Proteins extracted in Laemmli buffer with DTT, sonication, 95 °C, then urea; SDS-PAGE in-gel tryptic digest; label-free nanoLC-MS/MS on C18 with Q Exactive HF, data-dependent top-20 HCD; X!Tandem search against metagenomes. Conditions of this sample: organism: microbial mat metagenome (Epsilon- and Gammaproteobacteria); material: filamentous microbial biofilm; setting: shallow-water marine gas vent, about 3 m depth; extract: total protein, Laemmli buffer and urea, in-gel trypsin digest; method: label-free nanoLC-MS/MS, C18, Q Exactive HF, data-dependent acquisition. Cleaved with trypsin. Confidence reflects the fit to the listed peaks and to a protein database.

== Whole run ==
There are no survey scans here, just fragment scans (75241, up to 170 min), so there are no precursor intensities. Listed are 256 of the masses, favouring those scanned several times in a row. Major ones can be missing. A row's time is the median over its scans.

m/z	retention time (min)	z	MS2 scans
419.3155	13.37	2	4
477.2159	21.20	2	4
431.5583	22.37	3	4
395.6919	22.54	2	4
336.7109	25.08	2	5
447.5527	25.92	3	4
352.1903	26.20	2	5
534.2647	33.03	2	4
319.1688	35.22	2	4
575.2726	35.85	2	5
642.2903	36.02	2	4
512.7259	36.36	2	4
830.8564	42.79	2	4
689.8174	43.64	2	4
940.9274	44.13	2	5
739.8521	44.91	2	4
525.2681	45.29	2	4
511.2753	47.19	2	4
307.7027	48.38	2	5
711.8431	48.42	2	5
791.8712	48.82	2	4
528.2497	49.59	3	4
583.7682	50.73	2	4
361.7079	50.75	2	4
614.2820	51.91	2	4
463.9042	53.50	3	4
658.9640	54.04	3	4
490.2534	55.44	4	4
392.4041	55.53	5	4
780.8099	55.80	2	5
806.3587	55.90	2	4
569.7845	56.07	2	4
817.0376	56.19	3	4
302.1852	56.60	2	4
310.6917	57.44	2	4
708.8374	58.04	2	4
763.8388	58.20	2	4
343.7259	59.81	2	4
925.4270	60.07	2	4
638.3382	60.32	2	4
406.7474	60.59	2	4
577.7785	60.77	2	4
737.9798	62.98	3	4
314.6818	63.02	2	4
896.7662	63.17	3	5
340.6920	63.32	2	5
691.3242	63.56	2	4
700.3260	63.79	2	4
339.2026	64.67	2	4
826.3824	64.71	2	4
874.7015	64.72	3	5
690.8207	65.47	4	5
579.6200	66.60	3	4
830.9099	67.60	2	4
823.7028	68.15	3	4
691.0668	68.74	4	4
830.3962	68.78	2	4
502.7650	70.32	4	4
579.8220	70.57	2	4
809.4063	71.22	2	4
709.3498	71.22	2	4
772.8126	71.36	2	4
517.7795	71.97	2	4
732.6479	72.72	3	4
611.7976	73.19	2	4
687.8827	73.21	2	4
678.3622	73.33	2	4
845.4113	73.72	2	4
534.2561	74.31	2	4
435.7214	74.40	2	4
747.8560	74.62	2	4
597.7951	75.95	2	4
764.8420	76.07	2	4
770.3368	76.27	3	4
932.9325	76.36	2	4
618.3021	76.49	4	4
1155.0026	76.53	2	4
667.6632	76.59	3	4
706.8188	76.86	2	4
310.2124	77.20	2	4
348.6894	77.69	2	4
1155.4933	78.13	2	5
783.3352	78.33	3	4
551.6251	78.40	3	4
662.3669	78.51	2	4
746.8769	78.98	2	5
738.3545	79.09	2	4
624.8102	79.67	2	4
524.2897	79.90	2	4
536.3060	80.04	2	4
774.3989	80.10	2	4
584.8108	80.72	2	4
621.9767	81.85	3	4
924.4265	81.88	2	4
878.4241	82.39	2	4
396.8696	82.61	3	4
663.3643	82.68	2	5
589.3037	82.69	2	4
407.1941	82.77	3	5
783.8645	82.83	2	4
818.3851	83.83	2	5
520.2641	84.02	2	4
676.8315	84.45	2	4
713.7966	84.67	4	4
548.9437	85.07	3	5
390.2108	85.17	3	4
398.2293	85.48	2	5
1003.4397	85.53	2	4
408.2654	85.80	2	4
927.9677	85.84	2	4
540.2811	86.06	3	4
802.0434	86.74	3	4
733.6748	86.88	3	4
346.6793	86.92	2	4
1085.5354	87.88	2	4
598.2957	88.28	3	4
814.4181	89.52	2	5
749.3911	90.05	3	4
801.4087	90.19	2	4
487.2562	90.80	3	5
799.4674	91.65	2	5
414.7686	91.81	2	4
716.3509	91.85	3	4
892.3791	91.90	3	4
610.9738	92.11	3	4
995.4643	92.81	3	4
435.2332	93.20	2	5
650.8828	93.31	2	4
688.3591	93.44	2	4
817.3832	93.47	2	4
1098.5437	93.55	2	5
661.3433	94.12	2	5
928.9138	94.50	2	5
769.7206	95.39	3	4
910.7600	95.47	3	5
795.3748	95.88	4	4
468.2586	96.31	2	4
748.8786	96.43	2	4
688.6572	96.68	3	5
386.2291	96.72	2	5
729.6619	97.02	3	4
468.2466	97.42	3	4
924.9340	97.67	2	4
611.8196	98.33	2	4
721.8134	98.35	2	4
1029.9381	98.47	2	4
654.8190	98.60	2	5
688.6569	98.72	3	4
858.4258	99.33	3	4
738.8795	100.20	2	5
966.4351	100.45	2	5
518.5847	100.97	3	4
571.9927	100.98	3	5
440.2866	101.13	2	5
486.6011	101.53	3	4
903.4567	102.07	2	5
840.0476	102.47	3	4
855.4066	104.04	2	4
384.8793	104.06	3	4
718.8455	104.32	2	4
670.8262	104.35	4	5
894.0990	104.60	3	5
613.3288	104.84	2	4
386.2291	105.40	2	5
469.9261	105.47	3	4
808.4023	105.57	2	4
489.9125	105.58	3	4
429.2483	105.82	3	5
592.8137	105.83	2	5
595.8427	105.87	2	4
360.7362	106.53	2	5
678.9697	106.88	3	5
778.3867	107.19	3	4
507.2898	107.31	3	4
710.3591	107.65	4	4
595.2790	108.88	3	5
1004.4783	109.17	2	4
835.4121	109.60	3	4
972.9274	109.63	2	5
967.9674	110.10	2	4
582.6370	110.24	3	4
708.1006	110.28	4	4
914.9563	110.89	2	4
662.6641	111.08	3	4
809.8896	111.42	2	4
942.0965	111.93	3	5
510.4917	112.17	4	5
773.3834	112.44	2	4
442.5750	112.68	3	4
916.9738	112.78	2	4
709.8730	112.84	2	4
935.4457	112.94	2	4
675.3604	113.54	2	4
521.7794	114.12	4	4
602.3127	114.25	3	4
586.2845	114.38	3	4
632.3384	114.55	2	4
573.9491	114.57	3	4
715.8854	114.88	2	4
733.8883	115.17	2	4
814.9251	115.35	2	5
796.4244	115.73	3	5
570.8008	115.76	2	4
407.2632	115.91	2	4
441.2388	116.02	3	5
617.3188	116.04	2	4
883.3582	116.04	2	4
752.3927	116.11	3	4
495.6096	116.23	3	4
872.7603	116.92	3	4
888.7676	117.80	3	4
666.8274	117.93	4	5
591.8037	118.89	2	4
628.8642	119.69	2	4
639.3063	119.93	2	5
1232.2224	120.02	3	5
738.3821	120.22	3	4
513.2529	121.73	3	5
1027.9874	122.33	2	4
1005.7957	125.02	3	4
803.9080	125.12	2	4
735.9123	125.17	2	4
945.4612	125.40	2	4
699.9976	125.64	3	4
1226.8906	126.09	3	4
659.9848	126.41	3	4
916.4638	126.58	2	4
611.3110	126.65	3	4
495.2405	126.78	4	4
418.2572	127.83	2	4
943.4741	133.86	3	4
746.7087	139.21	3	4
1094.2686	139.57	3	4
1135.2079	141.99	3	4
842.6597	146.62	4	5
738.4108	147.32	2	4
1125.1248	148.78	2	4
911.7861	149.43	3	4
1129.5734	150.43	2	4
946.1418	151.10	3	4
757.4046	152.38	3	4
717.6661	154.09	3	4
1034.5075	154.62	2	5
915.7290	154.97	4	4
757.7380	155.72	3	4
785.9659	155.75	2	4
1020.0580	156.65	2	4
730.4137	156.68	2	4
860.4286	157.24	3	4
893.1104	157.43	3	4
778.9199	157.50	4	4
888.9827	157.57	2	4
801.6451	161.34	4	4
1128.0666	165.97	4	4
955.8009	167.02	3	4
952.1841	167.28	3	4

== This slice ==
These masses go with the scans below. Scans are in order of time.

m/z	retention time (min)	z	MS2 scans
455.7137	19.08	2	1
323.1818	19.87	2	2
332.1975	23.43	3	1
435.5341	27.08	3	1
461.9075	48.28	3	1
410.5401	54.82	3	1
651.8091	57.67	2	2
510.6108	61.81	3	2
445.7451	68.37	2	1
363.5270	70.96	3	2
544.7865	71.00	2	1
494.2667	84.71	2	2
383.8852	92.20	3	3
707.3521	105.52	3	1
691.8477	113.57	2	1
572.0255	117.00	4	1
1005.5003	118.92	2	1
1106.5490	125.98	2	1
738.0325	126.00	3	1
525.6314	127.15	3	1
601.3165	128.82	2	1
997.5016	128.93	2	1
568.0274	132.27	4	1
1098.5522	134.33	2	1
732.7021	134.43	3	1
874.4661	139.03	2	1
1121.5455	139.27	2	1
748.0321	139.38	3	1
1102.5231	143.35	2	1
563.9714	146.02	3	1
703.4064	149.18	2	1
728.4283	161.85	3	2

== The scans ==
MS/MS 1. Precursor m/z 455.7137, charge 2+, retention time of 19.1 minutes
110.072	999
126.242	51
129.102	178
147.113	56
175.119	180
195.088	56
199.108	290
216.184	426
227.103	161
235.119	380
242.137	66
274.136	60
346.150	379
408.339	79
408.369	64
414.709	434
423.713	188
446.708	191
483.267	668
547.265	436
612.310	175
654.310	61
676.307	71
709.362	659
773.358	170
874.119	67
Best hit: HPEPGAM[Oxidation]R 98%
Peak labels:
110.072  imm(H)
175.119  y1
199.108  PE-CO internal
227.103  PE internal
235.119  b2
242.137  y5-CH4SO++
274.136  y5++
346.150  b3-H2O
423.713  prec-CH4SO++
446.708  prec-H2O++
483.267  y5-CH4SO
547.265  y5
612.310  y6-CH4SO
676.307  y6
709.362  y7-CH4SO
773.358  y7

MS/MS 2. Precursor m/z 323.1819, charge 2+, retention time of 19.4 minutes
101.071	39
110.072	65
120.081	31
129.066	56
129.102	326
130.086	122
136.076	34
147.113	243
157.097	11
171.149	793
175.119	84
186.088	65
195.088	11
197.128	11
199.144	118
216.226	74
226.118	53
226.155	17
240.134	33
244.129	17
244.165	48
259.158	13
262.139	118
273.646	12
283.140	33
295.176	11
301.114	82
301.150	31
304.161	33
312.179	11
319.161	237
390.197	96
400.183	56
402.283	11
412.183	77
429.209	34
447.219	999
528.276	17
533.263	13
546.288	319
Best hit: VVGAGDK 98%
Peak labels:
101.071  GA-CO internal
129.066  GA internal
129.102  y1-H2O
130.086  y1-NH3
147.113  y1
157.097  VG internal
171.149  a2
186.088  GAG internal
199.144  b2
244.129  y2-H2O
262.139  y2
273.646  y6++
301.114  GAGD internal
301.150  y3-H2O
319.161  y3
390.197  y4
429.209  y5-H2O
447.219  y5
528.276  y6-H2O
546.288  y6

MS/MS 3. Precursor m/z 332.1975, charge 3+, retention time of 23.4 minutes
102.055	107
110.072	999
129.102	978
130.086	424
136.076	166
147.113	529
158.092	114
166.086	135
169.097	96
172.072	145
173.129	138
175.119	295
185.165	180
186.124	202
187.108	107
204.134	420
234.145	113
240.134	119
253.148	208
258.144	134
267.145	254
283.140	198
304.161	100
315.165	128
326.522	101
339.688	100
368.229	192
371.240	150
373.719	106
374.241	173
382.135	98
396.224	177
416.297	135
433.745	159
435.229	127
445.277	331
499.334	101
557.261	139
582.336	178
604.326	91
Best hit: KGNIHAGIGK 99%
Peak labels:
110.072  imm(H)
129.102  y1-H2O
130.086  y1-NH3
147.113  y1
169.097  b2-NH3
172.072  GN internal
186.124  b2
187.108  y2-NH3
204.134  y2
267.145  b5-NH3++
283.140  b3-NH3
326.522  prec-NH3+++
339.688  b7++
374.241  y4
433.745  y9++
445.277  y5
582.336  y6

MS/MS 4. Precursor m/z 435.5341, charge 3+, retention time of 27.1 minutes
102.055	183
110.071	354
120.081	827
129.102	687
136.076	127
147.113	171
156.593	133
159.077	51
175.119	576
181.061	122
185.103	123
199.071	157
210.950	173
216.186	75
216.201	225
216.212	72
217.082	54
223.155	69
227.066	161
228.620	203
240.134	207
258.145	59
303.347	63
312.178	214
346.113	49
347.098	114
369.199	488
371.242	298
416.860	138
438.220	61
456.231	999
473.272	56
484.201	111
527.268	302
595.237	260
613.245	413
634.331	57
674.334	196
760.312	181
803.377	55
Best hit: TEKYDPDSGHR 40%
Peak labels:
102.055  imm(E)
110.071  imm(H)
136.076  imm(Y)
156.593  y2++
175.119  y1
185.103  y3++
228.620  y4++
312.178  y2
369.199  y3
438.220  y4-H2O
456.231  y4

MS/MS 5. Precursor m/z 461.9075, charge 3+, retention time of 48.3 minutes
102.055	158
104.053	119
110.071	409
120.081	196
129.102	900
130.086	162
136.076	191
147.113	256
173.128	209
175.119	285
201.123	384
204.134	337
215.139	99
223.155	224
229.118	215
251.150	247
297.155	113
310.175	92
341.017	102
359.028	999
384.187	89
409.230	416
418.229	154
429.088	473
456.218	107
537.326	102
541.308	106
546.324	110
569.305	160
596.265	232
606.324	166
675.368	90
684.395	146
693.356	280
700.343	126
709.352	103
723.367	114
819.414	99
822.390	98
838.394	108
Best hit: HLESELEKVDGK 99%
Peak labels:
102.055  imm(E)
110.071  imm(H)
129.102  y1-H2O
130.086  y1-NH3
147.113  y1
204.134  y2
223.155  a2
251.150  b2
418.229  y4
546.324  y5
596.265  b5
675.368  y6
709.352  b6
838.394  b7

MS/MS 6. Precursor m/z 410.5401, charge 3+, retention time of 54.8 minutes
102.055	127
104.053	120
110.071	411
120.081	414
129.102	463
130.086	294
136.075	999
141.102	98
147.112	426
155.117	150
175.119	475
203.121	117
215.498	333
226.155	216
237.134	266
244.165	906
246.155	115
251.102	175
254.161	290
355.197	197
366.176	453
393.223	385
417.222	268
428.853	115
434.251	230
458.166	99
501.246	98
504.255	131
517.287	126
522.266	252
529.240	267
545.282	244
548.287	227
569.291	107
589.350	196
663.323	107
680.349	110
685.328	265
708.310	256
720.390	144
Best hit: RPYQYEFAR 99%
Peak labels:
102.055  imm(E)
120.081  imm(F)
136.075  imm(Y)
175.119  y1
237.134  b2-NH3
246.155  y2
254.161  b2
393.223  y3
417.222  b3
504.255  y4-H2O
517.287  a4
522.266  y4
545.282  b4
685.328  y5

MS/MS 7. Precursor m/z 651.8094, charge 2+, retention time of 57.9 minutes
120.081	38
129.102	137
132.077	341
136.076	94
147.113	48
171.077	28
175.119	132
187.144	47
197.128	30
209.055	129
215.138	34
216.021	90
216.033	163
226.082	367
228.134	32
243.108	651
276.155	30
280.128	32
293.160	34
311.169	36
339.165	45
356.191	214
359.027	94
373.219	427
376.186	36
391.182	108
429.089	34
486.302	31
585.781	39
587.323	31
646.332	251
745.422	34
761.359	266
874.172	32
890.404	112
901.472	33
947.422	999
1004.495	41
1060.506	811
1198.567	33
Best hit: NQLGEDC[Carbamidomethyl]IPTR 99%
Peak labels:
175.119  y1
226.082  b2-NH3
243.108  b2
339.165  b3-NH3
356.191  b3
373.219  y3
486.302  y4
585.781  y10-H2O++
646.332  y5
761.359  y6
890.404  y7
947.422  y8
1060.506  y9

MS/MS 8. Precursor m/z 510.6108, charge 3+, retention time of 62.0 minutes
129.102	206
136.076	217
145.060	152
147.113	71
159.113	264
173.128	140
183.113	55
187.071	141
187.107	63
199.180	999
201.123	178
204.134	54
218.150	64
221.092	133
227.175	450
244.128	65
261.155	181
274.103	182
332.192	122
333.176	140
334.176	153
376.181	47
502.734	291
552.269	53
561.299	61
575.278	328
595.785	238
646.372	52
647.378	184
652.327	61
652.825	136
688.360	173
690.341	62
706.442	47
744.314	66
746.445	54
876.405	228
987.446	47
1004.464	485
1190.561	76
Best hit: IIISVGAGEEGKDNK 99%
Peak labels:
129.102  y1-H2O
147.113  y1
159.113  SV-CO internal
173.128  IS-CO internal
183.113  IS-H2O internal
187.071  GE internal
187.107  SV internal
199.180  a2
201.123  IS internal
227.175  b2
244.128  y2-NH3
261.155  y2
376.181  y3
502.734  y10++
552.269  y11++
561.299  y5
595.785  y12++
652.327  y13++
690.341  y6
876.405  y8
1004.464  y10
1190.561  y12

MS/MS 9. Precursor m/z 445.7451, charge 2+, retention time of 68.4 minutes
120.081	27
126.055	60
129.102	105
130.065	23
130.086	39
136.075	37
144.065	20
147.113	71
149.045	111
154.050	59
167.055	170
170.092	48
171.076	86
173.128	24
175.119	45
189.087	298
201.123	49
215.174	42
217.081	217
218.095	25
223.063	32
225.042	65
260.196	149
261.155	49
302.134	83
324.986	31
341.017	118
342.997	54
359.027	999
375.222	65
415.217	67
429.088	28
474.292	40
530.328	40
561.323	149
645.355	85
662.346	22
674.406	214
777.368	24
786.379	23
Best hit: SELSVDLK 95%
Peak labels:
129.102  y1-H2O
130.086  y1-NH3
147.113  y1
189.087  a2
217.081  b2
260.196  y2
302.134  SVD internal
375.222  y3
415.217  LSVD internal
474.292  y4
561.323  y5
674.406  y6

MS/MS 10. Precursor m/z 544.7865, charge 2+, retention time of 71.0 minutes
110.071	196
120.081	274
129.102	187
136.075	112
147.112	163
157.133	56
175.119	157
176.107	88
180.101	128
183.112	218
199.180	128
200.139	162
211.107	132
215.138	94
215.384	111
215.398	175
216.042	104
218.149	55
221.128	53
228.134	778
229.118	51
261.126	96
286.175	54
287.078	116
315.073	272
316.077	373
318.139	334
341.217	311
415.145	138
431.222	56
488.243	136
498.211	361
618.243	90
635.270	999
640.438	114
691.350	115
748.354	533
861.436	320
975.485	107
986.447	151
Best hit: LNLIHC[Carbamidomethyl]YR 99%
Peak labels:
110.071  imm(H)
136.075  imm(Y)
175.119  y1
200.139  a2
211.107  b2-NH3
228.134  b2
318.139  y4++
341.217  b3
431.222  y6++
488.243  y7++
498.211  y3
618.243  y4-NH3
635.270  y4
748.354  y5
861.436  y6
975.485  y7

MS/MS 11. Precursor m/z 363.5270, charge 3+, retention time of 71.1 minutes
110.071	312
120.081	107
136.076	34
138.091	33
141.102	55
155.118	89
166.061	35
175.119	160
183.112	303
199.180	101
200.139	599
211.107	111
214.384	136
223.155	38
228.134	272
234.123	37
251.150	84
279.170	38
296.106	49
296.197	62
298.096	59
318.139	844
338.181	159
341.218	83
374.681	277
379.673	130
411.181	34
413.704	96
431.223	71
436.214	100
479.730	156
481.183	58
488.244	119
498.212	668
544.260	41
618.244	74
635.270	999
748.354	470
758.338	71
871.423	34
Same neutral mass as scan 10, in a different charge state and at about the same time. Recurring here: that scan's b3, y1, y3, y4, y4++, y5, y6++ and y7++.
Best hit: LNLIHC[Carbamidomethyl]YR 99%
Peak labels:
110.071  imm(H)
136.076  imm(Y)
175.119  y1
200.139  a2
211.107  b2-NH3
223.155  IH-CO internal
228.134  b2
251.150  IH internal
298.096  HC[Carbamidomethyl] internal
318.139  y4++
338.181  y2
341.218  b3
374.681  y5++
411.181  IHC[Carbamidomethyl] internal
431.223  y6++
479.730  y7-NH3++
481.183  y3-NH3
488.244  y7++
498.212  y3
618.244  y4-NH3
635.270  y4
748.354  y5

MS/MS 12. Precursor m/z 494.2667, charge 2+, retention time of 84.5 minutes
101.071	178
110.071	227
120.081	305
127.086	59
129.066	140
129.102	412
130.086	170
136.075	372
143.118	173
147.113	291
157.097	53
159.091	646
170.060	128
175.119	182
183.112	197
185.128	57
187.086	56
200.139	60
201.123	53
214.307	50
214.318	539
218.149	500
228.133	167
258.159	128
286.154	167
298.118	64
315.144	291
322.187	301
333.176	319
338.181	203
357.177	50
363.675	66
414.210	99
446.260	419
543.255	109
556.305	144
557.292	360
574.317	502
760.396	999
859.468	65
Best hit: GAVWQLDAK 99%
Peak labels:
101.071  a2
129.066  b2
129.102  y1-H2O
130.086  y1-NH3
147.113  y1
159.091  imm(W)
200.139  a3
201.123  y2-NH3
218.149  y2
228.133  b3
258.159  VW-CO internal
286.154  VW internal
315.144  WQ internal
333.176  y3
357.177  QLD internal
414.210  b4
446.260  y4
543.255  WQLD internal
556.305  y5-H2O
557.292  y5-NH3
574.317  y5
760.396  y6
859.468  y7

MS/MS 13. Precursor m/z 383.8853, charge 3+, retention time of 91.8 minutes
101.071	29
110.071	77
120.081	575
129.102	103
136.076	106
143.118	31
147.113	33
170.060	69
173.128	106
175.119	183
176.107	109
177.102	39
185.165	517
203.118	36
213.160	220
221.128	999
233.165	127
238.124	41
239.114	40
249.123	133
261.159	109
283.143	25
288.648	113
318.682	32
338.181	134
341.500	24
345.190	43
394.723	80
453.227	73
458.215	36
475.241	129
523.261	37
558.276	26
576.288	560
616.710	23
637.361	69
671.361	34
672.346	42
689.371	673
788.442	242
Best hit: TFLVITHYR 99%
Peak labels:
110.071  imm(H)
120.081  imm(F)
136.076  imm(Y)
175.119  y1
185.165  LV-CO internal
213.160  LV internal
221.128  a2
233.165  FL-CO internal
238.124  y3++
239.114  TH internal
249.123  b2
261.159  FL internal
288.648  y4++
338.181  y2
345.190  y5++
394.723  y6++
458.215  y3-NH3
475.241  y3
558.276  y4-H2O
576.288  y4
671.361  y5-H2O
672.346  y5-NH3
689.371  y5
788.442  y6

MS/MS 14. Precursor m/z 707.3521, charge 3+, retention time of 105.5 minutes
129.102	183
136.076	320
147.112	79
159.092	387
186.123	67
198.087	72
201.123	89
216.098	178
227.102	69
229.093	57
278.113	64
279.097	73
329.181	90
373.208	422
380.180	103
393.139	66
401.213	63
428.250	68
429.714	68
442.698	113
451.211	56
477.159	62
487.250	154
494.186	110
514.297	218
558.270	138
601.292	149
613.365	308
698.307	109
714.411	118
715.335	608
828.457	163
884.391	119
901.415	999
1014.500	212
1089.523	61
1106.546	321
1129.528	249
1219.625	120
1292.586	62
Best hit: GKGSALVTNYDIWNNNPEK 99%
Peak labels:
129.102  y1-H2O
136.076  imm(Y)
147.112  y1
159.092  imm(W)
186.123  b2
198.087  TN-H2O internal
201.123  VT internal
216.098  TN internal
227.102  PE internal
229.093  NN internal
278.113  NY internal
279.097  YD internal
329.181  GSAL internal
373.208  y3
393.139  NYD internal
401.213  b5
428.250  LVTN internal
442.698  y7-NH3++
451.211  y7++
487.250  y4
494.186  TNYD internal
514.297  b6
601.292  y5
613.365  b7
698.307  y6-NH3
714.411  b8
715.335  y6
828.457  b9
884.391  y7-NH3
901.415  y7
1014.500  y8
1089.523  b11-NH3
1106.546  b11
1129.528  y9
1219.625  b12
1292.586  y10

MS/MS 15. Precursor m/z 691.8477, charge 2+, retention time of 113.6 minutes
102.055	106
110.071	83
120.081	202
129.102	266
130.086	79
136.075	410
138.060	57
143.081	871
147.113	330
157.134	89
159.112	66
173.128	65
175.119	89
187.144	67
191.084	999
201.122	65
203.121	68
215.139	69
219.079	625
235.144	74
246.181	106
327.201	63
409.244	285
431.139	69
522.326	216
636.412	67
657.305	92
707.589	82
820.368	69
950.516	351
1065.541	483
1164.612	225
Best hit: SMVDGEEILYVK 99%
Peak labels:
102.055  imm(E)
129.102  y1-H2O
130.086  y1-NH3
136.075  imm(Y)
147.113  y1
191.084  a2
219.079  b2
246.181  y2
409.244  y3
431.139  DGEE internal
522.326  y4
950.516  y8
1065.541  y9
1164.612  y10

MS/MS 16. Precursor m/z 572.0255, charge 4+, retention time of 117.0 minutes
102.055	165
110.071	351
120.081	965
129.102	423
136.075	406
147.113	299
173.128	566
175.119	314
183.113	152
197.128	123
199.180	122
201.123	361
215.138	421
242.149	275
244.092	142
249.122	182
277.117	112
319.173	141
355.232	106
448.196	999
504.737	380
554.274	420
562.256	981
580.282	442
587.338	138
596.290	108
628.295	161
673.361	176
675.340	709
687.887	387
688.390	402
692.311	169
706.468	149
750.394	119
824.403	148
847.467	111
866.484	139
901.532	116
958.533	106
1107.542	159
Best hit: DREHIEDIVM[Oxidation]ENILNESGR 90%
Peak labels:
102.055  imm(E)
110.071  imm(H)
175.119  y1
319.173  y3
448.196  b7++
504.737  b8++
554.274  b9++
562.256  y5
675.340  y6
692.311  b11++
1107.542  b9

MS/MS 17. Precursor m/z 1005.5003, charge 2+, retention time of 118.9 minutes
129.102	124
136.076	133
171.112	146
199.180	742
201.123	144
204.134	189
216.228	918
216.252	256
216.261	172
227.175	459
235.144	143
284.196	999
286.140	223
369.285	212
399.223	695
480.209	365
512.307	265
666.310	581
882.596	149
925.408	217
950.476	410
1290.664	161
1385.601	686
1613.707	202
Best hit: IIGIDLGTTNSC[Carbamidomethyl]VAVM[Dioxidation]EGK 40%
Peak labels:
129.102  y1-H2O
171.112  IG internal
199.180  a2
204.134  y2
227.175  b2
284.196  b3
286.140  GID internal
399.223  IGID internal
512.307  b5
666.310  y6
925.408  y8
1385.601  y13
1613.707  y15

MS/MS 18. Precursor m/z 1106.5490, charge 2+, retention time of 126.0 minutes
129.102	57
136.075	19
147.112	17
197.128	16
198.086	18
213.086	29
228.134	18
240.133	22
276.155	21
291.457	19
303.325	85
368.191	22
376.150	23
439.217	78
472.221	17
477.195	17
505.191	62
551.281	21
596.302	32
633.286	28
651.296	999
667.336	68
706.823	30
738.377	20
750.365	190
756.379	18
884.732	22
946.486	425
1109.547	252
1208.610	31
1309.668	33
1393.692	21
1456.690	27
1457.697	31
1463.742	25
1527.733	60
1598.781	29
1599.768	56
Best hit: GVLN[Deamidated]GTAAAM[Oxidation]TVYPVVPDYEK 90%
Peak labels:
129.102  a2
136.075  imm(Y)
147.112  y1
197.128  PV internal
213.086  PD internal
276.155  y2
376.150  PDY internal
439.217  y3
505.191  PDYE internal
596.302  b7-H2O
633.286  y5-H2O
651.296  y5
667.336  b8-H2O
738.377  b9-H2O
750.365  y6
756.379  b9
946.486  y8
1109.547  y9
1208.610  y10
1309.668  y11
1456.690  y12
1457.697  y12 M+1
1463.742  y13-CH4SO
1527.733  y13
1598.781  y14

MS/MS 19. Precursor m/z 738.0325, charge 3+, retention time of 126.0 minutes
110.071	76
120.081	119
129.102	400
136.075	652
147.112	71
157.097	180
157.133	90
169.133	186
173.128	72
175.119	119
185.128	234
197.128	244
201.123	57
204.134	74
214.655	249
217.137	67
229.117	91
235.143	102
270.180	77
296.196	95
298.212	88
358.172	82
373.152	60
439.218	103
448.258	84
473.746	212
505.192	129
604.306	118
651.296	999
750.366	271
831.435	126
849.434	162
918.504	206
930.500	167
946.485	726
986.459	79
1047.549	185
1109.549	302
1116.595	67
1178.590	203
The same neutral mass as scan 18, at another charge and at about the same time. Recurring here: scan 18's y1, y3, y5, y6, y8 and y9.
Best hit: GVLN[Deamidated]GTAAAM[Oxidation]TVYPVVPDYEK 80%
Peak labels:
129.102  a2
136.075  imm(Y)
147.112  y1
157.097  b2
169.133  PV-CO internal
173.128  TV-CO internal
197.128  PV internal
201.123  TV internal
229.117  LN[Deamidated] internal
270.180  b3
296.196  PVV internal
439.218  y3
473.746  y8++
505.192  PDYE internal
651.296  y5
750.366  y6
849.434  y7
946.485  y8
986.459  b11-H2O
1109.549  y9

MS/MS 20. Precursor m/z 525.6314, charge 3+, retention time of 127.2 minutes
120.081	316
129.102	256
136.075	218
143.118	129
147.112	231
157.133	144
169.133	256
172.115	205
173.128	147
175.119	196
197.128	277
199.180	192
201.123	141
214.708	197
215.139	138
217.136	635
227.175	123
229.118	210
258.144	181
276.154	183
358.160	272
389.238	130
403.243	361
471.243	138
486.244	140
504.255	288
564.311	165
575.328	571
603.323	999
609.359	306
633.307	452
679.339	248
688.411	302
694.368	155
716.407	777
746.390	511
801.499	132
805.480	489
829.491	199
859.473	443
Best hit: RPYSVILLDE[Methyl]VEK 55% or RPYSVILLD[Methyl]EVEK 15%
Peak labels under the best match:
129.102  y1-H2O
136.075  imm(Y)
147.112  y1
199.180  IL-CO internal
201.123  LD-CO internal
227.175  IL internal
229.118  LD internal
258.144  y2-H2O
276.154  y2
358.160  DE[Methyl]V internal
471.243  LDE[Methyl]V internal
486.244  b4-H2O
504.255  b4
575.328  a5
603.323  b5
633.307  y5
688.411  a6
716.407  b6
746.390  y6
801.499  a7
829.491  b7
859.473  y7

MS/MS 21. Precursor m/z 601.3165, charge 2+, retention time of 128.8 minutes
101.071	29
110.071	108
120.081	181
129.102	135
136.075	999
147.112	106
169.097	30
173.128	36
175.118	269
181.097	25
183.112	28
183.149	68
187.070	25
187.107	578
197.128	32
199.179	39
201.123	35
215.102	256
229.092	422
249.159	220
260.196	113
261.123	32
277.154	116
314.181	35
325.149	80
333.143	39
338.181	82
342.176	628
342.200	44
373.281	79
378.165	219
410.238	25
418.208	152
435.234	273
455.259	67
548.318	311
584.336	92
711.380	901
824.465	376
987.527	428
Best hit: DVYLYLPYR 99%
Peak labels:
136.075  imm(Y)
175.118  y1
187.107  a2
215.102  b2
249.159  YL-CO internal
261.123  PY internal
277.154  YL internal
338.181  y2
378.165  b3
418.208  y3-NH3
435.234  y3
548.318  y4
711.380  y5
824.465  y6
987.527  y7

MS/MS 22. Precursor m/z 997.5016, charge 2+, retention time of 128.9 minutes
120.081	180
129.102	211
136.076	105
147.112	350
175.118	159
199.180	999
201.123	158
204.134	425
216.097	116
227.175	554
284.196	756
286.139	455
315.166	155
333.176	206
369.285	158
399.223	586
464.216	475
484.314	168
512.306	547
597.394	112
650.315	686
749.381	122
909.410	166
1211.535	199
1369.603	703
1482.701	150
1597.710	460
Best hit: IIGIDLGTTNSC[Carbamidomethyl]VAVM[Oxidation]EGK 99%
Peak labels:
129.102  y1-H2O
147.112  y1
199.180  a2
204.134  y2
216.097  TN internal
227.175  b2
284.196  b3
286.139  GID internal
315.166  y3-H2O
333.176  y3
399.223  IGID internal
484.314  a5
512.306  b5
650.315  y6
749.381  y7
909.410  y8
1211.535  y11
1369.603  y13
1597.710  y15

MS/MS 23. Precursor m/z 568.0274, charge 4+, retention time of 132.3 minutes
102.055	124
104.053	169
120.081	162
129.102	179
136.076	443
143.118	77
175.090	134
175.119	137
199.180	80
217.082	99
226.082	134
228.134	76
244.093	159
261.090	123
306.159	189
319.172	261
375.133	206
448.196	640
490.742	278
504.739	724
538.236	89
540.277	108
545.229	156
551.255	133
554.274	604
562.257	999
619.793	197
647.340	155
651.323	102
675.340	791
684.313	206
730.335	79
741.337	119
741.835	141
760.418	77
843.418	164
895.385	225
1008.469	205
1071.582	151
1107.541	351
Against scan 16, this peptide measures about 15.99 Da lighter. Shared peaks include scan 16's b7++, b8++, b9, b9++, y1, y3, y5 and y6. Shifted by that mass, divided by the ion's charge: that scan's b11++ to 684.313.
Best hit: DREHIEDIVMENILNESGR 99%
Peak labels:
102.055  imm(E)
104.053  imm(M)
175.119  y1
217.082  ES internal
226.082  EN-H2O internal
228.134  NI internal
244.093  EN internal
261.090  ME internal
319.172  y3
375.133  MEN internal
448.196  b7++
504.739  b8++
538.236  b4
545.229  y5-NH3
554.274  b9++
562.257  y5
619.793  b10++
651.323  b5
675.340  y6
684.313  b11++
741.337  b12++
741.835  b12++ M+1
895.385  b7
1008.469  b8
1107.541  b9

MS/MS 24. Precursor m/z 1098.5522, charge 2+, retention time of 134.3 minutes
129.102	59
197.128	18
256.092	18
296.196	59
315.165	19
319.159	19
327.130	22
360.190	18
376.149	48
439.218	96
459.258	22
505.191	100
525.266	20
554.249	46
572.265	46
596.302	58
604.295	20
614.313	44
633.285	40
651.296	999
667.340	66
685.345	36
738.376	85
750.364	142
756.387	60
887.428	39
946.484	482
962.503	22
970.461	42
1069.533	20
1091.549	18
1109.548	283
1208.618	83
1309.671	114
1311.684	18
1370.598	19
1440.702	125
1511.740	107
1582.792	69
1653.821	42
Compared with scan 18, this peptide measures about 15.99 Da lighter. The peaks in common include scan 18's b9, y3, y5, y6, y8, y9, y10 and y11. Moved by the same mass: scan 18's y12 to 1440.702, y13 to 1511.740, y14 to 1582.792.
Best hit: GVLN[Deamidated]GTAAAMTVYPVVPDYEK 90%
Peak labels:
129.102  a2
197.128  PV internal
296.196  PVV internal
315.165  TAAA internal
360.190  VYP internal
376.149  PDY internal
439.218  y3
459.258  VYPV internal
505.191  PDYE internal
525.266  b6-H2O
554.249  y4
596.302  b7-H2O
614.313  b7
633.285  y5-H2O
651.296  y5
667.340  b8-H2O
685.345  b8
738.376  b9-H2O
750.364  y6
756.387  b9
887.428  b10
946.484  y8
970.461  b11-H2O
1069.533  b12-H2O
1091.549  y9-H2O
1109.548  y9
1208.618  y10
1309.671  y11
1440.702  y12
1511.740  y13
1582.792  y14
1653.821  y15

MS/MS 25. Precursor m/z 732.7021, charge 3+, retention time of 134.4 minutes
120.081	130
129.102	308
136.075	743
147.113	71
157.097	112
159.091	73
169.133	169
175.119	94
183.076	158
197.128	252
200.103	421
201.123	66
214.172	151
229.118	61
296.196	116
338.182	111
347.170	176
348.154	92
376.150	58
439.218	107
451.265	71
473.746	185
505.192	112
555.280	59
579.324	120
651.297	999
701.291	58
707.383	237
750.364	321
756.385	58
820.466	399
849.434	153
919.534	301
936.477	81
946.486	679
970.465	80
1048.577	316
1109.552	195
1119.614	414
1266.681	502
Same neutral mass as scan 24, in a different charge state and at about the same time. The peaks in common include that scan's b9, y3, y5, y6, y8 and y9.
Best hit: GVLN[Deamidated]GTAAAMTVYPVVPDYEK 80%
Peak labels:
129.102  a2
136.075  imm(Y)
147.113  y1
157.097  b2
169.133  PV-CO internal
197.128  PV internal
201.123  TV internal
229.118  LN[Deamidated] internal
296.196  PVV internal
376.150  PDY internal
439.218  y3
473.746  y8++
505.192  PDYE internal
555.280  y9++
651.297  y5
750.364  y6
756.385  b9
849.434  y7
946.486  y8
970.465  b11-H2O
1109.552  y9

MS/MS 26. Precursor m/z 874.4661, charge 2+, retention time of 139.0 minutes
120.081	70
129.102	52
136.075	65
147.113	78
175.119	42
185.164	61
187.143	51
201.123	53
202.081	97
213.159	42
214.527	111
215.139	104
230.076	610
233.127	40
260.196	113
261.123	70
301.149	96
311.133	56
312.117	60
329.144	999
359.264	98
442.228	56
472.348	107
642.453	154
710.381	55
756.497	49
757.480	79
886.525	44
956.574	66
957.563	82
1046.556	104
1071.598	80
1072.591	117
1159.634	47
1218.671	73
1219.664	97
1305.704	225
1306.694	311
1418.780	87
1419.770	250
Best hit: NDVISFDAEN[Deamidated]GILVLK 45% or NDVISFDAENGILVLK picked at isotope +1 45%
Peak labels under the best match:
120.081  imm(F)
129.102  y1-H2O
147.113  y1
185.164  VI-CO internal
201.123  IS internal
202.081  a2
213.159  VI internal
230.076  b2
260.196  y2
301.149  a3
311.133  b3-H2O
312.117  b3-NH3
329.144  b3
359.264  y3
442.228  b4
472.348  y4
642.453  y6
757.480  y7
886.525  y8
957.563  y9
1072.591  y10
1219.664  y11
1306.694  y12
1419.770  y13

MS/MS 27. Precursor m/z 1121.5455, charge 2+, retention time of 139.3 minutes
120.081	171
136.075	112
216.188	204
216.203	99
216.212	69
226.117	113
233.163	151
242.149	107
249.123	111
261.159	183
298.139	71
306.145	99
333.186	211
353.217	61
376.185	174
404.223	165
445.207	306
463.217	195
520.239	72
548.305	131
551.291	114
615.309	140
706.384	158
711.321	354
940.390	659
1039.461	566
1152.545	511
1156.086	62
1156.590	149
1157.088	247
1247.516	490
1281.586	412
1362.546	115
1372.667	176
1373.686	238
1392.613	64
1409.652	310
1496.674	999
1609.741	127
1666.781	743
Best hit: LFDSIGLSQEIVQDCFNGTR 99%
Peak labels:
120.081  imm(F)
233.163  a2
261.159  b2
333.186  y3
376.185  b3
445.207  b4-H2O
463.217  b4
615.309  b6-H2O
940.390  y8
1039.461  y9
1152.545  y10
1281.586  y11
1392.613  y12-NH3
1409.652  y12
1496.674  y13
1666.781  y15

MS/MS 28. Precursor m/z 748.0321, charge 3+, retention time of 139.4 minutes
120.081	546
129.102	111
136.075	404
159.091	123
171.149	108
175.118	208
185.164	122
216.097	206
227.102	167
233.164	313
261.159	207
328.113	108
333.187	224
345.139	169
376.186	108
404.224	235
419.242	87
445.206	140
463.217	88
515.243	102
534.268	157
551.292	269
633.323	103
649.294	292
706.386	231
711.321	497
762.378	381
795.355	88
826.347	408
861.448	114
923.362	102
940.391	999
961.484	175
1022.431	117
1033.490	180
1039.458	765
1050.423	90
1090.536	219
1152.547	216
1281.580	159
Same neutral mass as scan 27, in a different charge state and at about the same time. Recurring here: that scan's b2, b3, b4, y3, y8, y9, y10 and y11.
Best hit: LFDSIGLSQEIVQDCFNGTR 99%
Peak labels:
120.081  imm(F)
175.118  y1
216.097  SQ internal
233.164  a2
261.159  b2
333.187  y3
345.139  SQE internal
376.186  b3
445.206  b4-H2O
463.217  b4
633.323  b6
923.362  y8-NH3
940.391  y8
1022.431  y9-NH3
1039.458  y9
1090.536  b10
1152.547  y10
1281.580  y11

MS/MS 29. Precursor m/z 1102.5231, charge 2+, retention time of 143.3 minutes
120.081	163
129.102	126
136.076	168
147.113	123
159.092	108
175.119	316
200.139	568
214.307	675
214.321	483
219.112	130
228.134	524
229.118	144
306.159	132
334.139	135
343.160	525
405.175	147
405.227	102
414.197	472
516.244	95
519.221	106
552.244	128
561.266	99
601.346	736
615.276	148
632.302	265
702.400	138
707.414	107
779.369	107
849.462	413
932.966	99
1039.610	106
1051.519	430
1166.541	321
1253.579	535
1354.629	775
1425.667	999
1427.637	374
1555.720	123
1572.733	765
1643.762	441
Best hit: NIDAFAFATSDSDFTPVVMR 99%
Peak labels:
120.081  imm(F)
175.119  y1
200.139  a2
219.112  AF internal
228.134  b2
229.118  ID internal
306.159  y2
334.139  DAF internal
343.160  b3
405.175  DAFA internal
405.227  y3
414.197  b4
561.266  b5
601.346  y5
615.276  b6-NH3
632.302  b6
702.400  y6
779.369  b7
849.462  y7
1051.519  y9
1166.541  y10
1253.579  y11
1354.629  y12
1425.667  y13
1572.733  y14
1643.762  y15

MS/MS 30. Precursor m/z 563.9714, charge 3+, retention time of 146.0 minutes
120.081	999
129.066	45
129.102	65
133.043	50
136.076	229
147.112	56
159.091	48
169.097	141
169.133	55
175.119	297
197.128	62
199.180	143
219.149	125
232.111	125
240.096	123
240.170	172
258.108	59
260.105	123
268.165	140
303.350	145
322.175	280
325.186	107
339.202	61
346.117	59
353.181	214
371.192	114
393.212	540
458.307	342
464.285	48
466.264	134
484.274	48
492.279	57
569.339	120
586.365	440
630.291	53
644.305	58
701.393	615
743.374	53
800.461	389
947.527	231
Best hit: EQLIC[Carbamidomethyl]VFVDQGLLR 50% or EQIIC[Carbamidomethyl]VFVDQGLLR 50%
Peak labels under the best match:
120.081  imm(F)
133.043  imm(C(cam))
175.119  y1
232.111  C[Carbamidomethyl]V-CO internal
240.096  b2-H2O
258.108  b2
260.105  C[Carbamidomethyl]V internal
353.181  b3-H2O
371.192  b3
458.307  y4
466.264  b4-H2O
484.274  b4
569.339  y5-NH3
586.365  y5
644.305  b5
701.393  y6
743.374  b6
800.461  y7
947.527  y8

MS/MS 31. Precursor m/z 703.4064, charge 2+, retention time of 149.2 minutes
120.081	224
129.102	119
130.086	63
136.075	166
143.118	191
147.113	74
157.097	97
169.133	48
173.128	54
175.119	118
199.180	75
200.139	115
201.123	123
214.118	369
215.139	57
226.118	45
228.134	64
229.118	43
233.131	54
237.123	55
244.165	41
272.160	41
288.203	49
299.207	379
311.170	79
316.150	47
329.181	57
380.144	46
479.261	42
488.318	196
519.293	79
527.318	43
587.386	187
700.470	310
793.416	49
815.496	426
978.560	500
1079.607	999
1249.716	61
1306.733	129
Best hit: VGGITYDLVSLLR 99%
Peak labels:
129.102  a2
136.075  imm(Y)
157.097  b2
173.128  SL-CO internal
175.119  y1
201.123  SL internal
214.118  b3
215.139  IT internal
228.134  GGI internal
229.118  DL internal
272.160  GIT internal
288.203  y2
329.181  GGIT internal
380.144  TYD internal
488.318  y4
587.386  y5
700.470  y6
815.496  y7
978.560  y8
1079.607  y9
1249.716  y11
1306.733  y12

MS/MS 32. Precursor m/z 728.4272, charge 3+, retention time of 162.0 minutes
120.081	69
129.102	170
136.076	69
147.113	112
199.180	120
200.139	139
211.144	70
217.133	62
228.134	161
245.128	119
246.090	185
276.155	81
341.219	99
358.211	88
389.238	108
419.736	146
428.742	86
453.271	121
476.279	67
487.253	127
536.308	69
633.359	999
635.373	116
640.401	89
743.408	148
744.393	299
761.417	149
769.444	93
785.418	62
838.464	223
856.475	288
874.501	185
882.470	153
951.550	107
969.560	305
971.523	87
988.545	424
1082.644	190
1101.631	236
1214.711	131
Best hit: TSKPLIESILINLQPFLEK 99%
Peak labels:
120.081  imm(F)
129.102  y1-H2O
147.113  y1
200.139  IN-CO internal
211.144  PL internal
217.133  PF-CO internal
228.134  IN internal
245.128  PF internal
276.155  y2
341.219  LIN internal
358.211  PFL internal
389.238  y3
419.736  b8-H2O++
428.742  b8++
453.271  PLIE internal
476.279  b9-H2O++
487.253  PFLE internal
536.308  y4
633.359  y5
640.401  b6
743.408  y6-H2O
744.393  y6-NH3
761.417  y6
769.444  b7
838.464  b8-H2O
856.475  b8
874.501  y7
951.550  b9-H2O
969.560  b9
971.523  y8-NH3
988.545  y8
1082.644  b10
1101.631  y9
1214.711  y10

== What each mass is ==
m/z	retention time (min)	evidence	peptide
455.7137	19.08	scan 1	HPEPGAM[Oxidation]R
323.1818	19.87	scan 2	VVGAGDK
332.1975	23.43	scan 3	KGNIHAGIGK
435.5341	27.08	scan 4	TEKYDPDSGHR (only a guess)
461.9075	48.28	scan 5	HLESELEKVDGK
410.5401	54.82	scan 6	RPYQYEFAR
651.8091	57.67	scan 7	NQLGEDC[Carbamidomethyl]IPTR
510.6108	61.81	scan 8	IIISVGAGEEGKDNK
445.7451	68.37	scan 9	SELSVDLK
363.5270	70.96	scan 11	LNLIHC[Carbamidomethyl]YR
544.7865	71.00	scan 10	LNLIHC[Carbamidomethyl]YR
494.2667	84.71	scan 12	GAVWQLDAK
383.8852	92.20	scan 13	TFLVITHYR
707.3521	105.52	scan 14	GKGSALVTNYDIWNNNPEK
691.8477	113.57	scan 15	SMVDGEEILYVK
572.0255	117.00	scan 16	DREHIEDIVM[Oxidation]ENILNESGR
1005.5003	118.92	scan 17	IIGIDLGTTNSC[Carbamidomethyl]VAVM[Dioxidation]EGK (only a guess)
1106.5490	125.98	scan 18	GVLN[Deamidated]GTAAAM[Oxidation]TVYPVVPDYEK
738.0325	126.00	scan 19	GVLN[Deamidated]GTAAAM[Oxidation]TVYPVVPDYEK (uncertain)
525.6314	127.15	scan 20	RPYSVILLDE[Methyl]VEK (uncertain)
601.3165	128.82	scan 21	DVYLYLPYR
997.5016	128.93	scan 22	IIGIDLGTTNSC[Carbamidomethyl]VAVM[Oxidation]EGK
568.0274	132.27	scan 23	DREHIEDIVMENILNESGR
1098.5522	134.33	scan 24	GVLN[Deamidated]GTAAAMTVYPVVPDYEK
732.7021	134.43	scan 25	GVLN[Deamidated]GTAAAMTVYPVVPDYEK (uncertain)
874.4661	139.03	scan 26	NDVISFDAEN[Deamidated]GILVLK (uncertain)
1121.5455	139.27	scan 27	LFDSIGLSQEIVQDCFNGTR
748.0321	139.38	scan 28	LFDSIGLSQEIVQDCFNGTR
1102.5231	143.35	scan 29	NIDAFAFATSDSDFTPVVMR
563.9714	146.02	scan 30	EQLIC[Carbamidomethyl]VFVDQGLLR (I or L uncertain)
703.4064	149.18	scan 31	VGGITYDLVSLLR
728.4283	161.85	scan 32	TSKPLIESILINLQPFLEK